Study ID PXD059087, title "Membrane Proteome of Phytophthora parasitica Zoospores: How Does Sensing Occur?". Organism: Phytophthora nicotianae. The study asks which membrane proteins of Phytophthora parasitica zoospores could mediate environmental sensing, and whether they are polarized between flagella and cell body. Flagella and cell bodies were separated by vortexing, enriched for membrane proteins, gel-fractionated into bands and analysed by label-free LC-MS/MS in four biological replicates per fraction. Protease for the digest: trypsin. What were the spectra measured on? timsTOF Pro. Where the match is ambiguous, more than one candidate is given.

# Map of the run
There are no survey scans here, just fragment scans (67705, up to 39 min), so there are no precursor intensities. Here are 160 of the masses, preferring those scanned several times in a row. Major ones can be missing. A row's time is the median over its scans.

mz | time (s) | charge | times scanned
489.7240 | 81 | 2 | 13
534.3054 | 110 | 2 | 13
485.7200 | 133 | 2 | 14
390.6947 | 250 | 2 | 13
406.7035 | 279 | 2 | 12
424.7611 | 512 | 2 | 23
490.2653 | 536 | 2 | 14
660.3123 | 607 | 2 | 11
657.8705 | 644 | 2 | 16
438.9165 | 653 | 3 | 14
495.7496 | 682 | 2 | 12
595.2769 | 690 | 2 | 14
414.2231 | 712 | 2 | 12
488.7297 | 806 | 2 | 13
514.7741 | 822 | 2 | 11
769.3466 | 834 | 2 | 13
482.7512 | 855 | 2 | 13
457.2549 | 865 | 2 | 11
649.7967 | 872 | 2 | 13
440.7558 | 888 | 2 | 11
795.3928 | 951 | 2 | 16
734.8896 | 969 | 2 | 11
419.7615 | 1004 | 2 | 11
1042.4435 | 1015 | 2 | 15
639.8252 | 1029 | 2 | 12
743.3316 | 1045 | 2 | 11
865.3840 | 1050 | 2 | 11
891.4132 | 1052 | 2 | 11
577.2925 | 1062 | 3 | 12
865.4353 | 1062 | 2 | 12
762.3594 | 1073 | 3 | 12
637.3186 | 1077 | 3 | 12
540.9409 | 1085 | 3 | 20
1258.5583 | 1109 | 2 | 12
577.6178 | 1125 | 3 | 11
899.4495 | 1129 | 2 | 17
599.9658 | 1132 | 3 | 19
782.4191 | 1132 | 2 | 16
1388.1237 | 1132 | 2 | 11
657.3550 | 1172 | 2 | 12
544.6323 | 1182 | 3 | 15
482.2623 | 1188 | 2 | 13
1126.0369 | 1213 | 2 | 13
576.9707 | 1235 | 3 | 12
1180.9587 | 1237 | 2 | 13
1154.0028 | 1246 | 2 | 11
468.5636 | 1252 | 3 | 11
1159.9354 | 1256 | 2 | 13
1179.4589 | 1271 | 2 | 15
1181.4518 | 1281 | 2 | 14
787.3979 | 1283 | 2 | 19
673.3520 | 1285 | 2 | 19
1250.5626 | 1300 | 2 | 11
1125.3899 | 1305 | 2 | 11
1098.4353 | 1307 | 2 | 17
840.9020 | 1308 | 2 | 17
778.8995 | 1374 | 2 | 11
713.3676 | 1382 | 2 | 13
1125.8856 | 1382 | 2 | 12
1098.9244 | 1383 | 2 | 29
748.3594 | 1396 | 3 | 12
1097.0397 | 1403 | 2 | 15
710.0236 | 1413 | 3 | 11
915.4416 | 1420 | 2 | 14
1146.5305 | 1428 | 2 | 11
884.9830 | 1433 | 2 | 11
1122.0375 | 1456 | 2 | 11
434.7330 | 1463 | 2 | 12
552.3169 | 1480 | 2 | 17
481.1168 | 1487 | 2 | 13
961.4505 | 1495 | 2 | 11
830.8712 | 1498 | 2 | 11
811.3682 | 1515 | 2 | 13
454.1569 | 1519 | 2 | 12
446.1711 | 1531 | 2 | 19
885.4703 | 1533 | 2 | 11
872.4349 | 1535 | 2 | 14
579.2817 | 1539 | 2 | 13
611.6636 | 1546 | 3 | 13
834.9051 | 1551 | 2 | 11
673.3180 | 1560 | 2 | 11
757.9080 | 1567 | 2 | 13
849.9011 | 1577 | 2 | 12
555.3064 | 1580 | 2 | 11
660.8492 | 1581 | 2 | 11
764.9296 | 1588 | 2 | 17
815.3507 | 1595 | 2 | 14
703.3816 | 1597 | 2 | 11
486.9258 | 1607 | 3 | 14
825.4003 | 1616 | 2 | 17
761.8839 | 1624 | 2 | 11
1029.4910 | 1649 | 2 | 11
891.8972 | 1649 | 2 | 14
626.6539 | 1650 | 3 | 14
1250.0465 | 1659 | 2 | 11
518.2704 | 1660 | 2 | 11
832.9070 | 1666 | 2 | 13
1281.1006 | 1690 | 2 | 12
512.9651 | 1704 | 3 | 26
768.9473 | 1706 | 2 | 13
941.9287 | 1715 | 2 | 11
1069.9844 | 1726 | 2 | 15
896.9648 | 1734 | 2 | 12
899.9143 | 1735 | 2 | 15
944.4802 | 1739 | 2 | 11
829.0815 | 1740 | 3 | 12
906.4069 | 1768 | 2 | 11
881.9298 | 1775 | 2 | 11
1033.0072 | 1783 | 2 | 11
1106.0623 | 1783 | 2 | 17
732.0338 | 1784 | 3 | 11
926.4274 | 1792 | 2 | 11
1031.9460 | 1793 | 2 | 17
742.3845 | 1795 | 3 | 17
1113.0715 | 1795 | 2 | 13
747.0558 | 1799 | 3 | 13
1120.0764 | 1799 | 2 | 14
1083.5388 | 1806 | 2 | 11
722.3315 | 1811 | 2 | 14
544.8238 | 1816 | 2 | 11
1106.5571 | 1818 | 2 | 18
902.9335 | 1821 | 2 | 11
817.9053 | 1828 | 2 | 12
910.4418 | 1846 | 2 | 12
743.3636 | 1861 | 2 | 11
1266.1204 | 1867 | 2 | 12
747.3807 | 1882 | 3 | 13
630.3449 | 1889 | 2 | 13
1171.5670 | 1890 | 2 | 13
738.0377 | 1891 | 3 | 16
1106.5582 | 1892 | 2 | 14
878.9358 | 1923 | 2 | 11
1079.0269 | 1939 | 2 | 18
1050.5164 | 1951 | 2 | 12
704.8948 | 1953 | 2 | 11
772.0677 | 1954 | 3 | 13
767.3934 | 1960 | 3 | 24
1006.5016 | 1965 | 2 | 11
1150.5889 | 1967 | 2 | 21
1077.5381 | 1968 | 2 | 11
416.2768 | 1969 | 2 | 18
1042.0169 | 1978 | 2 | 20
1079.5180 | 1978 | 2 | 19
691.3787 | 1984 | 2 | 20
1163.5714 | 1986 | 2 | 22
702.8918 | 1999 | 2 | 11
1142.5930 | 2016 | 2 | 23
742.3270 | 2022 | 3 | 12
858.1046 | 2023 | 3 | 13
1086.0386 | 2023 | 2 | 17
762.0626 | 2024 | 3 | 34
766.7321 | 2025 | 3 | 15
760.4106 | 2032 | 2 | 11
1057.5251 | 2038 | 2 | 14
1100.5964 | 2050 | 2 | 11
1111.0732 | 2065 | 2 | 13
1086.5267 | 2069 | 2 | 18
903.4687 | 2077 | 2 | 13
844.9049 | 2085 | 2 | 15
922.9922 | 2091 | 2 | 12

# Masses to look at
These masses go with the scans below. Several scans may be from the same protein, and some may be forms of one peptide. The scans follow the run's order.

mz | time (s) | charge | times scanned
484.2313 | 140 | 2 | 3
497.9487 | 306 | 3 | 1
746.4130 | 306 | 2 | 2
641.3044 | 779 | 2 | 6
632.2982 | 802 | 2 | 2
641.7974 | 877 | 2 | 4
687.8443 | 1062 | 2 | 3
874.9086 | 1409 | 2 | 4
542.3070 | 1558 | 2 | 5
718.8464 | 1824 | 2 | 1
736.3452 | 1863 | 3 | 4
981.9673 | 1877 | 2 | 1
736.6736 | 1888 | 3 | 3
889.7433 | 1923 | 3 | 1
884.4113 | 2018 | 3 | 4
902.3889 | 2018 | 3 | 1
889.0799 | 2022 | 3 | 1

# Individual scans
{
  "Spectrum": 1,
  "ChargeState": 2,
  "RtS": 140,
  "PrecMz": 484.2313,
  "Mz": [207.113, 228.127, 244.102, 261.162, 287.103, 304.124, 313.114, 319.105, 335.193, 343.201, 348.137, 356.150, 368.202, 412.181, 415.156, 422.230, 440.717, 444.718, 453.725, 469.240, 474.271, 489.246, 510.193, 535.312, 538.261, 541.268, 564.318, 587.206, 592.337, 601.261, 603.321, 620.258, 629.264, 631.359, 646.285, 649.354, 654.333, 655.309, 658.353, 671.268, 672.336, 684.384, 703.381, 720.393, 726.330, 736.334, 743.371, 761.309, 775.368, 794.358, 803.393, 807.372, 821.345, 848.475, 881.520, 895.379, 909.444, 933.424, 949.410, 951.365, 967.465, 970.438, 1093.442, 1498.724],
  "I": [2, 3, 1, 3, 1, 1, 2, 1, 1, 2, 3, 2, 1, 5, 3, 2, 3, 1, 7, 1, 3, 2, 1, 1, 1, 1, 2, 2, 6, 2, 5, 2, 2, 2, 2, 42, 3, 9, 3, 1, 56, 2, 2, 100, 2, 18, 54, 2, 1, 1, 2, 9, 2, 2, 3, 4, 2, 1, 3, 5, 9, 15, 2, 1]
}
Proposed sequence: SC(cam)AGGLSTSK (prob. 0.99)
From: Uncharacterized protein (AM587_10013415, A0A0W8C1X1)
Fragment annotation: 319.105 b3 | 335.193 y3 | 422.230 y4 | 440.717 y9^2 | 535.312 y5 | 592.337 y6 | 649.354 y7 | 720.393 y8 | 821.345 b9

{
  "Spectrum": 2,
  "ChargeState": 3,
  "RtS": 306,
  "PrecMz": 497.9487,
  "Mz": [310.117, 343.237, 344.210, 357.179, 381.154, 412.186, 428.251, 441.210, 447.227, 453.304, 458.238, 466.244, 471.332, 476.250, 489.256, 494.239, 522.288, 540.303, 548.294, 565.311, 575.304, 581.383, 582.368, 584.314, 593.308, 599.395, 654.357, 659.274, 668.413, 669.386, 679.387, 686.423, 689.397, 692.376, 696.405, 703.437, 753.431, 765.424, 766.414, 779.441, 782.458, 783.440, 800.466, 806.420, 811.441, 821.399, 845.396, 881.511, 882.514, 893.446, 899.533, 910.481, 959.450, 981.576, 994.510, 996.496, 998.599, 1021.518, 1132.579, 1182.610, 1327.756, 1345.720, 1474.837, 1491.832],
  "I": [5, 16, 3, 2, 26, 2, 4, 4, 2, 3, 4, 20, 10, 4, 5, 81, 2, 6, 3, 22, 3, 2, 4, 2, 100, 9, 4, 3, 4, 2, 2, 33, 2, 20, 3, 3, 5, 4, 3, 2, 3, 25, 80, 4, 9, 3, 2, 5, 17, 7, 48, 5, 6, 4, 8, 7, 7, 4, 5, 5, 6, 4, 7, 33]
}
Proposed sequence: HGDALVVNSQKPVK (prob. 0.99)
From: Uncharacterized protein (AM587_10013415, A0A0W8C1X1)
Fragment annotation: 310.117 b3 | 343.237 y3 | 357.179 int(GDAL) | 381.154 b4 | 447.227 b9^2 | 458.238 int(NSQK) | 466.244 a5 | 471.332 y4 | 494.239 b5 | 565.311 a6 | 575.304 b11^2 | 582.368 y5-NH3 | 593.308 b6 | 599.395 y5 | 668.413 y6-H2O | 669.386 y6-NH3 | 686.423 y6 | 692.376 b7 | 782.458 y7-H2O | 783.440 y7-NH3 | 800.466 y7 | 806.420 b8 | 881.511 y8-H2O | 882.514 y8-NH3 | 893.446 b9 | 899.533 y8 | 981.576 y9-NH3 | 998.599 y9 | 1021.518 b10 | 1132.579 b11-NH3 | 1345.720 b13 | 1491.832 p

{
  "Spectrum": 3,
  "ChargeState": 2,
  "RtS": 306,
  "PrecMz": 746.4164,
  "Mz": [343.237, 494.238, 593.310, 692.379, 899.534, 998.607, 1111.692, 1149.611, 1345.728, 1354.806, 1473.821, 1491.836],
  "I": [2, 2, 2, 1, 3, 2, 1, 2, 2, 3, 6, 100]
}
The same neutral mass as scan 2, at another charge and at about the same time. The peaks in common include scan 2's b5, b6, b7, b13, y3, y8 and y9.
Proposed sequence: HGDALVVNSQKPVK (prob. 0.90)
From: Uncharacterized protein (AM587_10013415, A0A0W8C1X1)
Fragment annotation: 343.237 y3 | 494.238 b5 | 593.310 b6 | 692.379 b7 | 899.534 y8 | 998.607 y9 | 1111.692 y10 | 1149.611 b11 | 1345.728 b13 | 1491.836 p

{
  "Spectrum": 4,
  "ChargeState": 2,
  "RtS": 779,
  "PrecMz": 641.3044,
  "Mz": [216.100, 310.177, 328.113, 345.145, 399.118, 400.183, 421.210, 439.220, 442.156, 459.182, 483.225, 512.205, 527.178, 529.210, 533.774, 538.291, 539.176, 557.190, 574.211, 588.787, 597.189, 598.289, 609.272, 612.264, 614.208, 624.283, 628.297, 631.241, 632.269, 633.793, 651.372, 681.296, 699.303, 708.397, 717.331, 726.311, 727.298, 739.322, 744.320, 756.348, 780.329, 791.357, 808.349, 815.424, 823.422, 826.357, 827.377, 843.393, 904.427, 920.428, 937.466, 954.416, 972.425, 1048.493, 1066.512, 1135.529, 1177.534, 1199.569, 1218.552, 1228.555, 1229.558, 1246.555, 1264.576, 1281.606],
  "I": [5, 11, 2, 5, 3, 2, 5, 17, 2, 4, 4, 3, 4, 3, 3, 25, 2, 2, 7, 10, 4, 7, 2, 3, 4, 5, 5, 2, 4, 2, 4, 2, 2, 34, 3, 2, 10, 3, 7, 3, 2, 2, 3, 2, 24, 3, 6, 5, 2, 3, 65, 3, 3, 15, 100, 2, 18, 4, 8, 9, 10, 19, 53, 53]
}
Proposed sequence: SQENDGIVEYK (prob. 0.99)
From: Uncharacterized protein (AM587_10013415, A0A0W8C1X1)
Fragment annotation: 216.100 b2 | 310.177 y2 | 328.113 b3-NH3 | 345.145 b3 | 400.183 int(NDGI) | 421.210 y3-H2O | 439.220 y3 | 442.156 b4-NH3 | 459.182 b4 | 538.291 y4 | 557.190 b5-NH3 | 574.211 b5 | 588.787 y10-H2O^2 | 614.208 b6-NH3 | 631.241 b6 | 651.372 y5 | 708.397 y6 | 726.311 b7-H2O | 727.298 b7-NH3 | 744.320 b7 | 823.422 y7 | 826.357 b8-NH3 | 843.393 b8 | 920.428 y8-NH3 | 937.466 y8 | 954.416 b9-H2O | 972.425 b9 | 1048.493 y9-H2O | 1066.512 y9 | 1177.534 y10-NH3 | 1281.606 p

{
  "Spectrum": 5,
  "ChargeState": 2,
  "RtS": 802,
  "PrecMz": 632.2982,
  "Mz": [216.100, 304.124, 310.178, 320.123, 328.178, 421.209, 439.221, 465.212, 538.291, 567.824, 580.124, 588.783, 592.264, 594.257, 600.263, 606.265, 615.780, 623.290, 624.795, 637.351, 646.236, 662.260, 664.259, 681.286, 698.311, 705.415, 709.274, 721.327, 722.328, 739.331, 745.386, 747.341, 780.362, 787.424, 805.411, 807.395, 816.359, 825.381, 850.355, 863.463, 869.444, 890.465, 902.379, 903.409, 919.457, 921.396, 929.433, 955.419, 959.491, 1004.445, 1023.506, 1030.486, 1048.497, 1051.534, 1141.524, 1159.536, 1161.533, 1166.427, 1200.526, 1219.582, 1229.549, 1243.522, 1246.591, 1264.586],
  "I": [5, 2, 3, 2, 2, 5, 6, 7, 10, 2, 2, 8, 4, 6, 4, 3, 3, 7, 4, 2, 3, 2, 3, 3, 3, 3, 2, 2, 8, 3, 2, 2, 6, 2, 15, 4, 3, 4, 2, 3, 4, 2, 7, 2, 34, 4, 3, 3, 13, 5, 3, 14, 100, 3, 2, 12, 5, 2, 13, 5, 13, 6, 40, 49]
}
Relative to scan 4, this peptide measures about 18.01 Da lighter. Shared peaks include scan 4's b2, y2, y3 and y4. Shifted by that mass: that scan's b8 to 825.381, y7 to 805.411, y8 to 919.457, y9 to 1048.497.
Proposed sequence: SQEND(-h2o)GIVEYK (prob. 0.85); else something unlisted (prob. 0.15)
From: Uncharacterized protein (AM587_10013415, A0A0W8C1X1)
Fragment annotation: 216.100 b2 | 310.178 y2 | 421.209 y3-H2O | 439.221 y3 | 538.291 y4 | 588.783 y10^2 | 623.290 p-H2O^2 | 709.274 b7-NH3 | 805.411 y7 | 825.381 b8 | 919.457 y8 | 1030.486 y9-H2O | 1048.497 y9 | 1159.536 y10-NH3

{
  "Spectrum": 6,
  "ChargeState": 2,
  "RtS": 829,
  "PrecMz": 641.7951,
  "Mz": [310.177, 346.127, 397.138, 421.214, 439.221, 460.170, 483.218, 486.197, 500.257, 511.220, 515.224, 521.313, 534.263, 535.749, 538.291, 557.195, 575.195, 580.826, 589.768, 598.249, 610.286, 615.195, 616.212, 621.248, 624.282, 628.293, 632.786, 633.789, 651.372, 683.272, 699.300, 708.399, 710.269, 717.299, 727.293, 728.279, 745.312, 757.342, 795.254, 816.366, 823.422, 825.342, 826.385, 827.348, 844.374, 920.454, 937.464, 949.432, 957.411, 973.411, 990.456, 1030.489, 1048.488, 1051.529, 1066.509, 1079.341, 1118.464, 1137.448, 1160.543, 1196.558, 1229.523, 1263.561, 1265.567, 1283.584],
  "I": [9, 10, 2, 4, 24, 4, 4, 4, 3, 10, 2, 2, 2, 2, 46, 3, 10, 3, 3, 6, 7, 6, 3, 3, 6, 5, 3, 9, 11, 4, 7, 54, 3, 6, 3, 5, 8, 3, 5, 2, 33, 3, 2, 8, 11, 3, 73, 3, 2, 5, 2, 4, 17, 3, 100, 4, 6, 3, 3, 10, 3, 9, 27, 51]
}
Compared with scan 4, this peptide measures about 0.98 Da heavier. Recurring here: that scan's y2, y3, y4, y5, y6, y7, y8 and y9. Moved by the same mass: that scan's b3 to 346.127, b4 to 460.170, b5 to 575.195, b7 to 745.312, b8 to 844.374.
Proposed sequence: SQ(deam)ENDGIVEYK (prob. 0.98)
From: Uncharacterized protein (AM587_10013415, A0A0W8C1X1)
Fragment annotation: 310.177 y2 | 346.127 b3 | 421.214 y3-H2O | 439.221 y3 | 460.170 b4 | 538.291 y4 | 575.195 b5 | 589.768 y10-NH3^2 | 615.195 b6-NH3 | 632.786 p-H2O^2 | 651.372 y5 | 708.399 y6 | 727.293 b7-H2O | 728.279 b7-NH3 | 745.312 b7 | 823.422 y7 | 827.348 b8-NH3 | 844.374 b8 | 920.454 y8-NH3 | 937.464 y8 | 973.411 b9 | 1048.488 y9-H2O | 1066.509 y9 | 1118.464 b10-H2O

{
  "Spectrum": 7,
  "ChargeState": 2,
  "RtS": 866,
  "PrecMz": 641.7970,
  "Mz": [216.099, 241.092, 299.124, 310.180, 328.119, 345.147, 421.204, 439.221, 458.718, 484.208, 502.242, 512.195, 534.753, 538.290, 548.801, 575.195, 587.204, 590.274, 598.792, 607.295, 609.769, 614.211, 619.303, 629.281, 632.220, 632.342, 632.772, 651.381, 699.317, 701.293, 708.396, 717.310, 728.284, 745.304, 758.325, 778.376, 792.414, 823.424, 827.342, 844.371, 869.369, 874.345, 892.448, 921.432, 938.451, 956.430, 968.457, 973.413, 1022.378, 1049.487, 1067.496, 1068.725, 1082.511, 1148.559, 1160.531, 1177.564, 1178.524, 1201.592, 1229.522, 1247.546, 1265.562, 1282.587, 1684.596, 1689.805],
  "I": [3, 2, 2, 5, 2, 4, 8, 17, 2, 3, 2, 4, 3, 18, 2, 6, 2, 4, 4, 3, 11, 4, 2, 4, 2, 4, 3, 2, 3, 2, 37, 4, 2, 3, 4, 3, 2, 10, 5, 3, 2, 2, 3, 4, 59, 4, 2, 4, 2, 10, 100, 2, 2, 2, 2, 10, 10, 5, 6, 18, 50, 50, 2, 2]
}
Same precursor as scan 6. A modification may sit on another residue here, which would move the fragments between the two sites. Shared peaks include scan 6's b8, b9, y2, y3, y4, y5, y6 and y7.
Proposed sequence: SQEN(deam)DGIVEYK (prob. 0.99)
From: Uncharacterized protein (AM587_10013415, A0A0W8C1X1)
Fragment annotation: 216.099 b2 | 310.180 y2 | 328.119 b3-NH3 | 439.221 y3 | 538.290 y4 | 575.195 b5 | 614.211 b6-H2O | 632.220 b6 | 651.381 y5 | 708.396 y6 | 717.310 a7 | 728.284 b7-NH3 | 745.304 b7 | 823.424 y7 | 827.342 b8-NH3 | 844.371 b8 | 921.432 y8-NH3 | 938.451 y8 | 973.413 b9 | 1049.487 y9-H2O | 1067.496 y9 | 1178.524 y10-NH3 | 1282.587 p

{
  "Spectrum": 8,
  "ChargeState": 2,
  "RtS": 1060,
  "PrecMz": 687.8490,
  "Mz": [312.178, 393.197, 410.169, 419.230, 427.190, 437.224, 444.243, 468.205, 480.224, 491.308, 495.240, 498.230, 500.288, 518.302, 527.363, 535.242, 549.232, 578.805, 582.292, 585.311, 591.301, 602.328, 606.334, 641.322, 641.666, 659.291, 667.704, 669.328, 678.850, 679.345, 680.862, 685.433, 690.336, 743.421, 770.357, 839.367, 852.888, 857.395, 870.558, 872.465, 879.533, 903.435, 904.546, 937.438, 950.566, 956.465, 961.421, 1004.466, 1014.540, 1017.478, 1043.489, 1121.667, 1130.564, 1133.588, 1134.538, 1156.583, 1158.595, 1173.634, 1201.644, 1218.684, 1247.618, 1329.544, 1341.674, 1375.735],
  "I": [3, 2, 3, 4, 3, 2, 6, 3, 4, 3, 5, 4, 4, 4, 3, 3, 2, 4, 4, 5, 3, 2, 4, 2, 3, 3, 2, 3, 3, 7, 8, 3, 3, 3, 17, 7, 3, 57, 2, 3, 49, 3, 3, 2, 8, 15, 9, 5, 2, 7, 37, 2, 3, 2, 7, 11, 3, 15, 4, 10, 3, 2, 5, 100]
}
Proposed sequence: FAISVSSTSSSSSK (prob. 0.90)
From: Uncharacterized protein (AM587_10013415, A0A0W8C1X1)
Fragment annotation: 419.230 b4 | 495.240 y5 | 500.288 b5-H2O | 518.302 b5 | 678.850 p-H2O^2 | 679.345 p-NH3^2 | 770.357 y8 | 839.367 y9-H2O | 857.395 y9 | 956.465 y10 | 1043.489 y11 | 1156.583 y12

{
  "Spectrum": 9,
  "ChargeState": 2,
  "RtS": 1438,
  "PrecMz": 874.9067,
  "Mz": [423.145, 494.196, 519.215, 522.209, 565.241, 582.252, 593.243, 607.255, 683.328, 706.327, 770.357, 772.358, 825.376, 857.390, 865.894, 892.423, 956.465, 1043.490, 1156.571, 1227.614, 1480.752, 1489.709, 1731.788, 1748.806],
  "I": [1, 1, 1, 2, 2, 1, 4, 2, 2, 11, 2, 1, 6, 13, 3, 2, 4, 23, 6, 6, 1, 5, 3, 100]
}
Relative to scan 8, this peptide measures about 374.12 Da heavier. The peaks in common include that scan's y8, y9, y10, y11 and y12. Shifted by that mass: that scan's b5 to 892.423 (b8 here).
Proposed sequence: VC(cam)N(deam)FAISVSSTSSSSSK (prob. 0.95)
From: Uncharacterized protein (AM587_10013415, A0A0W8C1X1)
Fragment annotation: 522.209 b4 | 593.243 b5 | 683.328 y7 | 706.327 b6 | 770.357 y8 | 825.376 y16^2 | 857.390 y9 | 892.423 b8 | 956.465 y10 | 1043.490 y11 | 1156.571 y12 | 1227.614 y13 | 1489.709 y15 | 1748.806 p

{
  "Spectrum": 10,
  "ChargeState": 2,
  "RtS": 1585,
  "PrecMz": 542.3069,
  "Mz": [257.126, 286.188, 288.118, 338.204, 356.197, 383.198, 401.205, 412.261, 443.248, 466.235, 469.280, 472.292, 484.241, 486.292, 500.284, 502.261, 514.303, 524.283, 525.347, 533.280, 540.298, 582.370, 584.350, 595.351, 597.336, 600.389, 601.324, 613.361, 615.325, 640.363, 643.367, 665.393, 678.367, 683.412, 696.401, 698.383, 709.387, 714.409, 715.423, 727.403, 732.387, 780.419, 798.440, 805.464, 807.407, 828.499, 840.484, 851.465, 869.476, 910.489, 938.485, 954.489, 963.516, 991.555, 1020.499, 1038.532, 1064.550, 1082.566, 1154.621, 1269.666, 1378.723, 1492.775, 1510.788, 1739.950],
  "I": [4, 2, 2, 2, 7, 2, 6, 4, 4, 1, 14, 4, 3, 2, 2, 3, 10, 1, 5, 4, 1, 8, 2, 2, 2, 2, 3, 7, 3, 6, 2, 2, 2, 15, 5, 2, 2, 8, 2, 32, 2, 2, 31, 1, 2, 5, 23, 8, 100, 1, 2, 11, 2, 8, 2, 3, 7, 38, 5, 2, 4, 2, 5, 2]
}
Proposed sequence: TIADTIIVTH (prob. 0.99)
From: Uncharacterized protein (AM587_10013415, A0A0W8C1X1)
Fragment annotation: 257.126 y2 | 288.118 int(ADT) | 356.197 y3 | 383.198 b4-H2O | 401.205 b4 | 469.280 y4 | 484.241 b5-H2O | 582.370 y5 | 683.412 y6 | 798.440 y7 | 851.465 y8-H2O | 869.476 y8

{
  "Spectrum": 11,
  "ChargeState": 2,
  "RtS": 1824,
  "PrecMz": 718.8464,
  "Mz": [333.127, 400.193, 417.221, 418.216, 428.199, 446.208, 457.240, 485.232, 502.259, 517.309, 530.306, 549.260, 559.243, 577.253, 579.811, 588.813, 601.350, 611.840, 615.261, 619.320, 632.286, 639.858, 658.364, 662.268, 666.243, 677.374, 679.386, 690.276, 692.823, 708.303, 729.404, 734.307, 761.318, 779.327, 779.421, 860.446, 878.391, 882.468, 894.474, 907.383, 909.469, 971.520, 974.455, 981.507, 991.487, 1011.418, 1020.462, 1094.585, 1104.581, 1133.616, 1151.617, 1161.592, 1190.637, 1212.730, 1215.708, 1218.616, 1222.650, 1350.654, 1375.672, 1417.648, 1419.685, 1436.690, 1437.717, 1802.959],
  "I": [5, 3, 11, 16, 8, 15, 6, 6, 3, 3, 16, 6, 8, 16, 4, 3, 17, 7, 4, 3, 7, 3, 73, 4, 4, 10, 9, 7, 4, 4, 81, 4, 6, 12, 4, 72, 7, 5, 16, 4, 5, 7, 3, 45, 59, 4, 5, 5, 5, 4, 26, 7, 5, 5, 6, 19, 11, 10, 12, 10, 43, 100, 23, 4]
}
Proposed sequence: SMGGLMMAGALANGR (prob. 0.99)
From: Uncharacterized protein (AM587_10013415, A0A0W8C1X1)
Fragment annotation: 333.127 b4 | 400.193 y4-NH3 | 417.221 y4 | 418.216 a5 | 428.199 b5-H2O | 446.208 b5 | 530.306 y5 | 559.243 b6-H2O | 577.253 b6 | 601.350 y6 | 658.364 y7 | 690.276 b7-H2O | 729.404 y8 | 761.318 b8-H2O | 779.327 b8 | 860.446 y9 | 907.383 b10 | 974.455 y10-NH3 | 991.487 y10 | 1020.462 b11 | 1104.581 y11 | 1161.592 y12 | 1218.616 y13 | 1436.690 p

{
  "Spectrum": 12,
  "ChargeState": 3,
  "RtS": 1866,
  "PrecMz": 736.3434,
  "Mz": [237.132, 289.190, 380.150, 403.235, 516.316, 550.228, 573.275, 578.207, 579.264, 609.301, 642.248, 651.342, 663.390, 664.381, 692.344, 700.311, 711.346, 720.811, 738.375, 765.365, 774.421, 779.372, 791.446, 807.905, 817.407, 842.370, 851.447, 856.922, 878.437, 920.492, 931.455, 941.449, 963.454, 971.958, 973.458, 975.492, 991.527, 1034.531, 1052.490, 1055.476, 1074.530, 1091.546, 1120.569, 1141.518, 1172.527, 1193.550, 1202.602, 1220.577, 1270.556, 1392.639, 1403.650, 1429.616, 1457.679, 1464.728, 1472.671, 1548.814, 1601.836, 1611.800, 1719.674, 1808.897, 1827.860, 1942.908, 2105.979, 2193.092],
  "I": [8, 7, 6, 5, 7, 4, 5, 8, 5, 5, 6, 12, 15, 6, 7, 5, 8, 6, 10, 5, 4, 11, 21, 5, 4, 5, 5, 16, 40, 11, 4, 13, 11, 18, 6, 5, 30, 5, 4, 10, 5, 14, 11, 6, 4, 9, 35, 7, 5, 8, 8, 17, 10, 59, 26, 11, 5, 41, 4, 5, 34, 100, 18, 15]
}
Proposed sequence: TYDDTFYVTGLNHADTAFR (prob. 0.99)
From: Uncharacterized protein (AM587_10013415, A0A0W8C1X1)
Fragment annotation: 380.150 b3 | 578.207 b5-H2O | 609.301 y5 | 651.342 y12^2 | 817.407 y7 | 856.922 y15^2 | 931.455 y8 | 963.454 y17-NH3^2 | 971.958 y17^2 | 1202.602 y11 | 1464.728 y13 | 1611.800 y14 | 1827.860 y16 | 1942.908 y17 | 2105.979 y18

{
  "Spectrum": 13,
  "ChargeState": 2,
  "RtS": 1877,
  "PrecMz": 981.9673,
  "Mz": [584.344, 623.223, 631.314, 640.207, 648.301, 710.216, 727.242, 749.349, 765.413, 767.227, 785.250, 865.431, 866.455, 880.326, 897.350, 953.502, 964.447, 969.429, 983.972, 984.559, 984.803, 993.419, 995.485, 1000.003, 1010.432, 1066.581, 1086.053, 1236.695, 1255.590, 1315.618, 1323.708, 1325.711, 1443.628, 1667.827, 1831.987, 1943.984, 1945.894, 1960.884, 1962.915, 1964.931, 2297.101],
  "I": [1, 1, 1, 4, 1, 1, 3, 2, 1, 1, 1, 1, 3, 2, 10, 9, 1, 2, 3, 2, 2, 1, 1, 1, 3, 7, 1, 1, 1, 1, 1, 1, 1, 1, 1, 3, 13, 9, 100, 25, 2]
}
Proposed sequence: C(cam)SDNYSGLLSTDQIVYK (prob. 0.90)
From: Uncharacterized protein (AM587_10013415, A0A0W8C1X1)
Fragment annotation: 640.207 b5 | 710.216 b6-NH3 | 727.242 b6 | 765.413 y6 | 767.227 b7-NH3 | 866.455 y7 | 880.326 b8-NH3 | 897.350 b8 | 953.502 y8 | 993.419 b9-NH3 | 1010.432 b9 | 1066.581 y9 | 1236.695 y11 | 1323.708 y12 | 1962.915 p

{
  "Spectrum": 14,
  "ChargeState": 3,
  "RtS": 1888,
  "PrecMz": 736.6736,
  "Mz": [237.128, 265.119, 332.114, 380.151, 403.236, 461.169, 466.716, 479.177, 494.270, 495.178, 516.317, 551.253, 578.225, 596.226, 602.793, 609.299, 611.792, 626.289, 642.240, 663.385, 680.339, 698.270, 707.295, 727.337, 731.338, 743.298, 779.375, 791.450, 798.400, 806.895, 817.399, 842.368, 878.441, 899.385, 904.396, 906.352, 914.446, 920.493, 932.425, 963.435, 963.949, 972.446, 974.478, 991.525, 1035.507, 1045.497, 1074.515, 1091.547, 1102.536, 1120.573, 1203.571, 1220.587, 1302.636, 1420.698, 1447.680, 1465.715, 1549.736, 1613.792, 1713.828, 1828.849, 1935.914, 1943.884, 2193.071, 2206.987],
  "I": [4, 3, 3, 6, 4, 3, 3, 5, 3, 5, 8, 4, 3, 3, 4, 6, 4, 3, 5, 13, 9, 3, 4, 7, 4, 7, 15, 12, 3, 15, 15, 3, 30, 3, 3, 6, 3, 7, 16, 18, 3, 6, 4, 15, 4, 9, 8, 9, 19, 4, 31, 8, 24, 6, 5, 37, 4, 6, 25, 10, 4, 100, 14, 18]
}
Compared with scan 12, the neutral mass is about 0.99 Da heavier. Shared peaks include that scan's b3, y5 and y7. Shifted by that mass: that scan's y8 to 932.425, y11 to 1203.571, y13 to 1465.715, y16 to 1828.849, y17 to 1943.884.
Proposed sequence: TYDDTFYVTGLN(deam)HADTAFR (prob. 0.99)
From: Uncharacterized protein (AM587_10013415, A0A0W8C1X1)
Fragment annotation: 237.128 a2 | 265.119 b2 | 380.151 b3 | 466.716 y8^2 | 479.177 int(DDTF) | 494.270 y4 | 495.178 b4 | 596.226 b5 | 609.299 y5 | 680.339 y6 | 743.298 b6 | 806.895 y14^2 | 817.399 y7 | 899.385 b16-H2O^2 | 906.352 b7 | 932.425 y8 | 963.435 y17-H2O^2 | 972.446 y17^2 | 1045.497 y9 | 1102.536 y10 | 1203.571 y11 | 1302.636 y12 | 1447.680 y13-H2O | 1465.715 y13 | 1713.828 y15 | 1828.849 y16 | 1943.884 y17

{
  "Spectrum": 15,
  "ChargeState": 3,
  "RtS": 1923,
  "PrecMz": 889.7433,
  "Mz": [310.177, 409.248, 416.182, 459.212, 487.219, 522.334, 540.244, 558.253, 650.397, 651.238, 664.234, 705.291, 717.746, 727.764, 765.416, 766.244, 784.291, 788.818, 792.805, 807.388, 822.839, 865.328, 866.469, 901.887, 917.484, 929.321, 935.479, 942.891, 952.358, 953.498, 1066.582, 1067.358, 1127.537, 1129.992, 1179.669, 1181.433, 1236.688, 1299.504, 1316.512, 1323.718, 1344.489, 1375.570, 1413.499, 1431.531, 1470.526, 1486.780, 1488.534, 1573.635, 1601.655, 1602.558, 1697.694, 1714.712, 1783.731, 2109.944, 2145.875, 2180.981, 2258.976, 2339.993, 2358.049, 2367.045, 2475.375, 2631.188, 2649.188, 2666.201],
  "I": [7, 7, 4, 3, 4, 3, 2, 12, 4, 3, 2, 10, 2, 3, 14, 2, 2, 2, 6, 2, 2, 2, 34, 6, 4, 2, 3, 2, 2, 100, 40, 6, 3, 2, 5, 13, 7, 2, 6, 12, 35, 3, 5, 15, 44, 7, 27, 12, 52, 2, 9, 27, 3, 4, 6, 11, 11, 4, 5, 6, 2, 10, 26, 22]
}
Against scan 13, this peptide measures about 704.29 Da heavier. Shared peaks include that scan's y6, y7, y8, y9, y11 and y12. Moved by the same mass: that scan's b5 to 1344.489 (b12 here), b6 to 1431.531 (b13 here), b9 to 1714.712 (b16 here).
Proposed sequence: SNVDAAM(ox)C(cam)SDNYSGLLSTDQIVYK (prob. 0.99)
From: Uncharacterized protein (AM587_10013415, A0A0W8C1X1)
Fragment annotation: 310.177 y2 | 409.248 y3 | 416.182 b4 | 487.219 b5 | 522.334 y4 | 540.244 b6-H2O | 558.253 b6 | 650.397 y5 | 705.291 b7 | 765.416 y6 | 865.328 b8 | 866.469 y7 | 935.479 y8-H2O | 952.358 b9 | 953.498 y8 | 1066.582 y9 | 1067.358 b10 | 1179.669 y10 | 1181.433 b11 | 1236.688 y11 | 1323.718 y12 | 1344.489 b12 | 1413.499 b13-H2O | 1431.531 b13 | 1470.526 b14-H2O | 1486.780 y13 | 1488.534 b14 | 1697.694 b16-NH3 | 1714.712 b16 | 1783.731 b17-H2O | 2109.944 y18 | 2145.875 b20 | 2180.981 y19 | 2258.976 b21 | 2339.993 b22-H2O | 2358.049 b22 | 2367.045 y21

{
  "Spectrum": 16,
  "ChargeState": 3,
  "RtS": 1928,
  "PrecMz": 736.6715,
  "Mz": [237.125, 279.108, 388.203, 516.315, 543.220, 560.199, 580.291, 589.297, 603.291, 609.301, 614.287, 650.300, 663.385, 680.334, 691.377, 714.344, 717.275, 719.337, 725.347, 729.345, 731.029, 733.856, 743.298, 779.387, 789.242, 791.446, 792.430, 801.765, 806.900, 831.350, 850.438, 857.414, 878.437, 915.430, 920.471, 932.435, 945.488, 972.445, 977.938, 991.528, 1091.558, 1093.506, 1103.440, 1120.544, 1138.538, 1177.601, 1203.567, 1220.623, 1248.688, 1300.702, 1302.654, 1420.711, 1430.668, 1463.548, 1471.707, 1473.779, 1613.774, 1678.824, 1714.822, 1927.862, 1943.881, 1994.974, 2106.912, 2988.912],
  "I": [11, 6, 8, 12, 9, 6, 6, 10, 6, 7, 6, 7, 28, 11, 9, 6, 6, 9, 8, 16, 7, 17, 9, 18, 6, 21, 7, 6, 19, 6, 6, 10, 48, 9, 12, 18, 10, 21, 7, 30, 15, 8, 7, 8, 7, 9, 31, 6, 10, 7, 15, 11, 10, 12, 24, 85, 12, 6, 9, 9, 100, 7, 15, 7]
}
The same precursor as scan 14. Shared peaks include that scan's y5, y6, y8, y11, y12, y14^2, y17 and y17^2.
Proposed sequence: TYDDTFYVTGLN(deam)HADTAFR (prob. 0.95)
From: Uncharacterized protein (AM587_10013415, A0A0W8C1X1)
Fragment annotation: 237.125 a2 | 609.301 y5 | 680.334 y6 | 743.298 b6 | 806.900 y14^2 | 857.414 y15^2 | 932.435 y8 | 972.445 y17^2 | 1203.567 y11 | 1302.654 y12 | 1943.881 y17 | 2106.912 y18

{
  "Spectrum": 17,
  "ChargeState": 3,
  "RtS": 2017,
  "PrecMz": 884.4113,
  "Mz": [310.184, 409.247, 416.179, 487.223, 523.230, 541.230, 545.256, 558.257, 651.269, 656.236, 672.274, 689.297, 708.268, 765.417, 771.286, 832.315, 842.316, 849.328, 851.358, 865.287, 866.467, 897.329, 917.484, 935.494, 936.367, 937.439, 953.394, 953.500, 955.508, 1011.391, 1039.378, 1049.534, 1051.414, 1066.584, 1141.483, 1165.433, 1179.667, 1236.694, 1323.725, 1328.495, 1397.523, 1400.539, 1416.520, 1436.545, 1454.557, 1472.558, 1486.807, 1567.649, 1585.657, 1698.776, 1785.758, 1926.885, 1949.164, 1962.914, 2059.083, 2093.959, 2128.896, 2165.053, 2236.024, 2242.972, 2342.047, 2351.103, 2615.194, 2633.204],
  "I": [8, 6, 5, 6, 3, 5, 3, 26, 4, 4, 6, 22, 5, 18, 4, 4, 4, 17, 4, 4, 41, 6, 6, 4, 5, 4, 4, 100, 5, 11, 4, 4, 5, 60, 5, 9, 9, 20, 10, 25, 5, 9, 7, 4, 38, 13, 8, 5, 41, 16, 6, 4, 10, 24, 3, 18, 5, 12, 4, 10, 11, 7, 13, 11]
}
Against scan 15, this peptide measures about 16.00 Da lighter. The peaks in common include that scan's y6, y7, y8, y9, y10, y11, y12 and y13. Moved by the same mass: scan 15's b7 to 689.297, b8 to 849.328, b9 to 936.367, b11 to 1165.433, b12 to 1328.495.
Proposed sequence: SNVDAAMC(cam)SDNYSGLLSTDQIVYK (prob. 0.99)
From: Uncharacterized protein (AM587_10013415, A0A0W8C1X1)
Fragment annotation: 409.247 y3 | 416.179 b4 | 487.223 b5 | 541.230 b6-NH3 | 558.257 b6 | 672.274 b7-NH3 | 689.297 b7 | 765.417 y6 | 849.328 b8 | 866.467 y7 | 935.494 y8-H2O | 936.367 b9 | 953.500 y8 | 1066.584 y9 | 1165.433 b11 | 1179.667 y10 | 1236.694 y11 | 1323.725 y12 | 1328.495 b12 | 1397.523 b13-H2O | 1454.557 b14-H2O | 1472.558 b14 | 1486.807 y13 | 1585.657 b15 | 1785.758 b17 | 1962.914 y17 | 2093.959 y18 | 2236.024 y20 | 2242.972 b21 | 2342.047 b22

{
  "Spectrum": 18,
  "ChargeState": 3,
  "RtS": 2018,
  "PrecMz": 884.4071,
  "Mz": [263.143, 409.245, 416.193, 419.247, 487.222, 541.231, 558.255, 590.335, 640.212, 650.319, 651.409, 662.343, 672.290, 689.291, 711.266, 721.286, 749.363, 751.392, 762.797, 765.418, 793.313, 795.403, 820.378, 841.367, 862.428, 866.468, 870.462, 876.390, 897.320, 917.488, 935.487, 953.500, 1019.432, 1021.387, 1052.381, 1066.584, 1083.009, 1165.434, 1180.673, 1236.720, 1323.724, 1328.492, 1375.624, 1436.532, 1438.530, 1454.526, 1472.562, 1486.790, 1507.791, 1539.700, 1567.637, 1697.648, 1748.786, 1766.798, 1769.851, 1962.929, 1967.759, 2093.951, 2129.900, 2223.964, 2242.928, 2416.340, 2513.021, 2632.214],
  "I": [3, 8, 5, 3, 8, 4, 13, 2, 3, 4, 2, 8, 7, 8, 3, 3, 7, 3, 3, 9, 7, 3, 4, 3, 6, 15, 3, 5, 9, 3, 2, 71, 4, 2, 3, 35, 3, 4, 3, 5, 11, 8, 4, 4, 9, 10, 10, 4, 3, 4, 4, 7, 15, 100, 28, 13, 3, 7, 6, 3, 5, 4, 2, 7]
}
Same precursor as scan 17 and at about the same time. Recurring here: scan 17's y6, y7, y8, y9, y12, y13, y17 and y18.
Proposed sequence: SNVDAAMC(cam)SDNYSGLLSTDQIVYK (prob. 0.99)
From: Uncharacterized protein (AM587_10013415, A0A0W8C1X1)
Fragment annotation: 263.143 int(VY) | 409.245 y3 | 487.222 b5 | 541.231 b6-NH3 | 558.255 b6 | 590.335 y10^2 | 689.291 b7 | 765.418 y6 | 866.468 y7 | 935.487 y8-H2O | 953.500 y8 | 1066.584 y9 | 1083.009 y19^2 | 1165.434 b11 | 1323.724 y12 | 1328.492 b12 | 1454.526 b14-H2O | 1472.562 b14 | 1486.790 y13 | 1567.637 b15-H2O | 1962.929 y17 | 2093.951 y18 | 2129.900 b20 | 2242.928 b21

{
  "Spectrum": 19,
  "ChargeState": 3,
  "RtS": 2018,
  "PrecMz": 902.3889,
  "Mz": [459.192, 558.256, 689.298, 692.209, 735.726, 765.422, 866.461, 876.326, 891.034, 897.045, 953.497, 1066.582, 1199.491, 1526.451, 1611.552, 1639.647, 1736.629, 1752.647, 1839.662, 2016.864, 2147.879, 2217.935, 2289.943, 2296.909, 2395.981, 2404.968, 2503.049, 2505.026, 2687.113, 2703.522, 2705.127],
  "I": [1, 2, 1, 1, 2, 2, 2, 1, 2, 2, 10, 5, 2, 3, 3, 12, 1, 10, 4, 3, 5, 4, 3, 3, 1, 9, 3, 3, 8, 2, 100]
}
Proposed sequence: SNVDAAM(ox)C(cam)SDNYSGLLSTDQIVYK, carrying a calcium ion in place of two protons (+37.947 Da) at an undetermined site (prob. 0.40); else something unlisted (prob. 0.60)
From: Uncharacterized protein (AM587_10013415, A0A0W8C1X1), if the peptide is right
Fragment annotation: 558.256 b6 | 765.422 y6 | 866.461 y7 | 953.497 y8 | 1066.582 y9 | 1752.647 b16 | 1839.662 b17 | 2147.879 y18 | 2289.943 y20 | 2296.909 b21 | 2395.981 b22 | 2404.968 y21 | 2705.127 p

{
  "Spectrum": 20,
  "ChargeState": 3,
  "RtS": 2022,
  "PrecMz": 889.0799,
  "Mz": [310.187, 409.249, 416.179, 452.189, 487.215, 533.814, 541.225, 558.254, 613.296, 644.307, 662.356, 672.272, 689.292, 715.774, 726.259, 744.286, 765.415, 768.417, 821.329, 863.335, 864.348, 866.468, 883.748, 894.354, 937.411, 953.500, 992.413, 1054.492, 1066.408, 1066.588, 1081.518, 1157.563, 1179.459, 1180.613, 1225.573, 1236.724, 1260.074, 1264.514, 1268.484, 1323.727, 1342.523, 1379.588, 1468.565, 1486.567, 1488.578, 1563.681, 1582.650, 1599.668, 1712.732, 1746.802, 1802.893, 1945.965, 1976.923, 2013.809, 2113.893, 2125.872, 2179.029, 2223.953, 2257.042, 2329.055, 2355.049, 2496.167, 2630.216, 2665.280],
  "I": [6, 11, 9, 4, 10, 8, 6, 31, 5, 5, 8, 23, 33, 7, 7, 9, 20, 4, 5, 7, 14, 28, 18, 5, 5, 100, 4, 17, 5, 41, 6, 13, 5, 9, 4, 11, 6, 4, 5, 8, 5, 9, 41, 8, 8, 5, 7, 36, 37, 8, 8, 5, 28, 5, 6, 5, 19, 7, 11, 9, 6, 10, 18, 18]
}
Compared with scan 17, the neutral mass is about 14.01 Da heavier. Shared peaks include scan 17's b6, b7, y3, y6, y7, y8, y9 and y12. Shifted by that mass: scan 17's b8 to 863.335, b11 to 1179.459, b12 to 1342.523, b14 to 1486.567, b15 to 1599.668.
Proposed sequence: SNVDAAMC(pam)SDNYSGLLSTDQIVYK (prob. 0.90)
From: Uncharacterized protein (AM587_10013415, A0A0W8C1X1)
Fragment annotation: 409.249 y3 | 416.179 b4 | 487.215 b5 | 541.225 b6-NH3 | 558.254 b6 | 662.356 y12^2 | 672.272 b7-NH3 | 689.292 b7 | 765.415 y6 | 863.335 b8 | 866.468 y7 | 953.500 y8 | 1054.492 y18^2 | 1066.588 y9 | 1081.518 y19-NH3^2 | 1179.459 b11 | 1323.727 y12 | 1342.523 b12 | 1468.565 b14-H2O | 1486.567 b14 | 1582.650 b15-NH3 | 1599.668 b15 | 1712.732 b16 | 1802.893 y16 | 1976.923 y17 | 2125.872 b20-H2O | 2179.029 y19

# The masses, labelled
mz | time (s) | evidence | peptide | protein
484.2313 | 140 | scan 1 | SC(cam)AGGLSTSK | Uncharacterized protein (A0A0W8C1X1)
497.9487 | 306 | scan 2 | HGDALVVNSQKPVK | Uncharacterized protein (A0A0W8C1X1)
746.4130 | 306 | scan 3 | HGDALVVNSQKPVK | Uncharacterized protein (A0A0W8C1X1)
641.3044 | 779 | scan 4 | SQENDGIVEYK | Uncharacterized protein (A0A0W8C1X1)
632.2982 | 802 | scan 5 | SQEND(-h2o)GIVEYK | Uncharacterized protein (A0A0W8C1X1)
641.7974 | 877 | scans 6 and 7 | SQEN(deam)DGIVEYK | Uncharacterized protein (A0A0W8C1X1)
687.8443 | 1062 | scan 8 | FAISVSSTSSSSSK | Uncharacterized protein (A0A0W8C1X1)
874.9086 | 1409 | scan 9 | VC(cam)N(deam)FAISVSSTSSSSSK | Uncharacterized protein (A0A0W8C1X1)
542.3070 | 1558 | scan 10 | TIADTIIVTH | Uncharacterized protein (A0A0W8C1X1)
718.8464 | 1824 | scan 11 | SMGGLMMAGALANGR | Uncharacterized protein (A0A0W8C1X1)
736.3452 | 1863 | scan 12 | TYDDTFYVTGLNHADTAFR | Uncharacterized protein (A0A0W8C1X1)
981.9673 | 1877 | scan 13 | C(cam)SDNYSGLLSTDQIVYK | Uncharacterized protein (A0A0W8C1X1)
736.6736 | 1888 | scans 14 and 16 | TYDDTFYVTGLN(deam)HADTAFR | Uncharacterized protein (A0A0W8C1X1)
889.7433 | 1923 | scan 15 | SNVDAAM(ox)C(cam)SDNYSGLLSTDQIVYK | Uncharacterized protein (A0A0W8C1X1)
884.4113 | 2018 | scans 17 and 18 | SNVDAAMC(cam)SDNYSGLLSTDQIVYK | Uncharacterized protein (A0A0W8C1X1)
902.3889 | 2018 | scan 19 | SNVDAAM(ox)C(cam)SDNYSGLLSTDQIVYK, carrying a calcium ion in place of two protons (+37.947 Da) at an undetermined site (only a guess) | Uncharacterized protein (A0A0W8C1X1), if the peptide is right
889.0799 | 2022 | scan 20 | SNVDAAMC(pam)SDNYSGLLSTDQIVYK | Uncharacterized protein (A0A0W8C1X1)

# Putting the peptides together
- Scans 1, 2, 3, 4, 5, 6, 7, 8, 9, 10, 11, 12, 13, 14, 15, 16, 17, 18 and 20: 10 peptides of Uncharacterized protein (AM587_10013415, A0A0W8C1X1). These scans cover residues 265-306, 386-409, 419-439 and 443-475 of its 481 residues. Scan 19 may belong here too.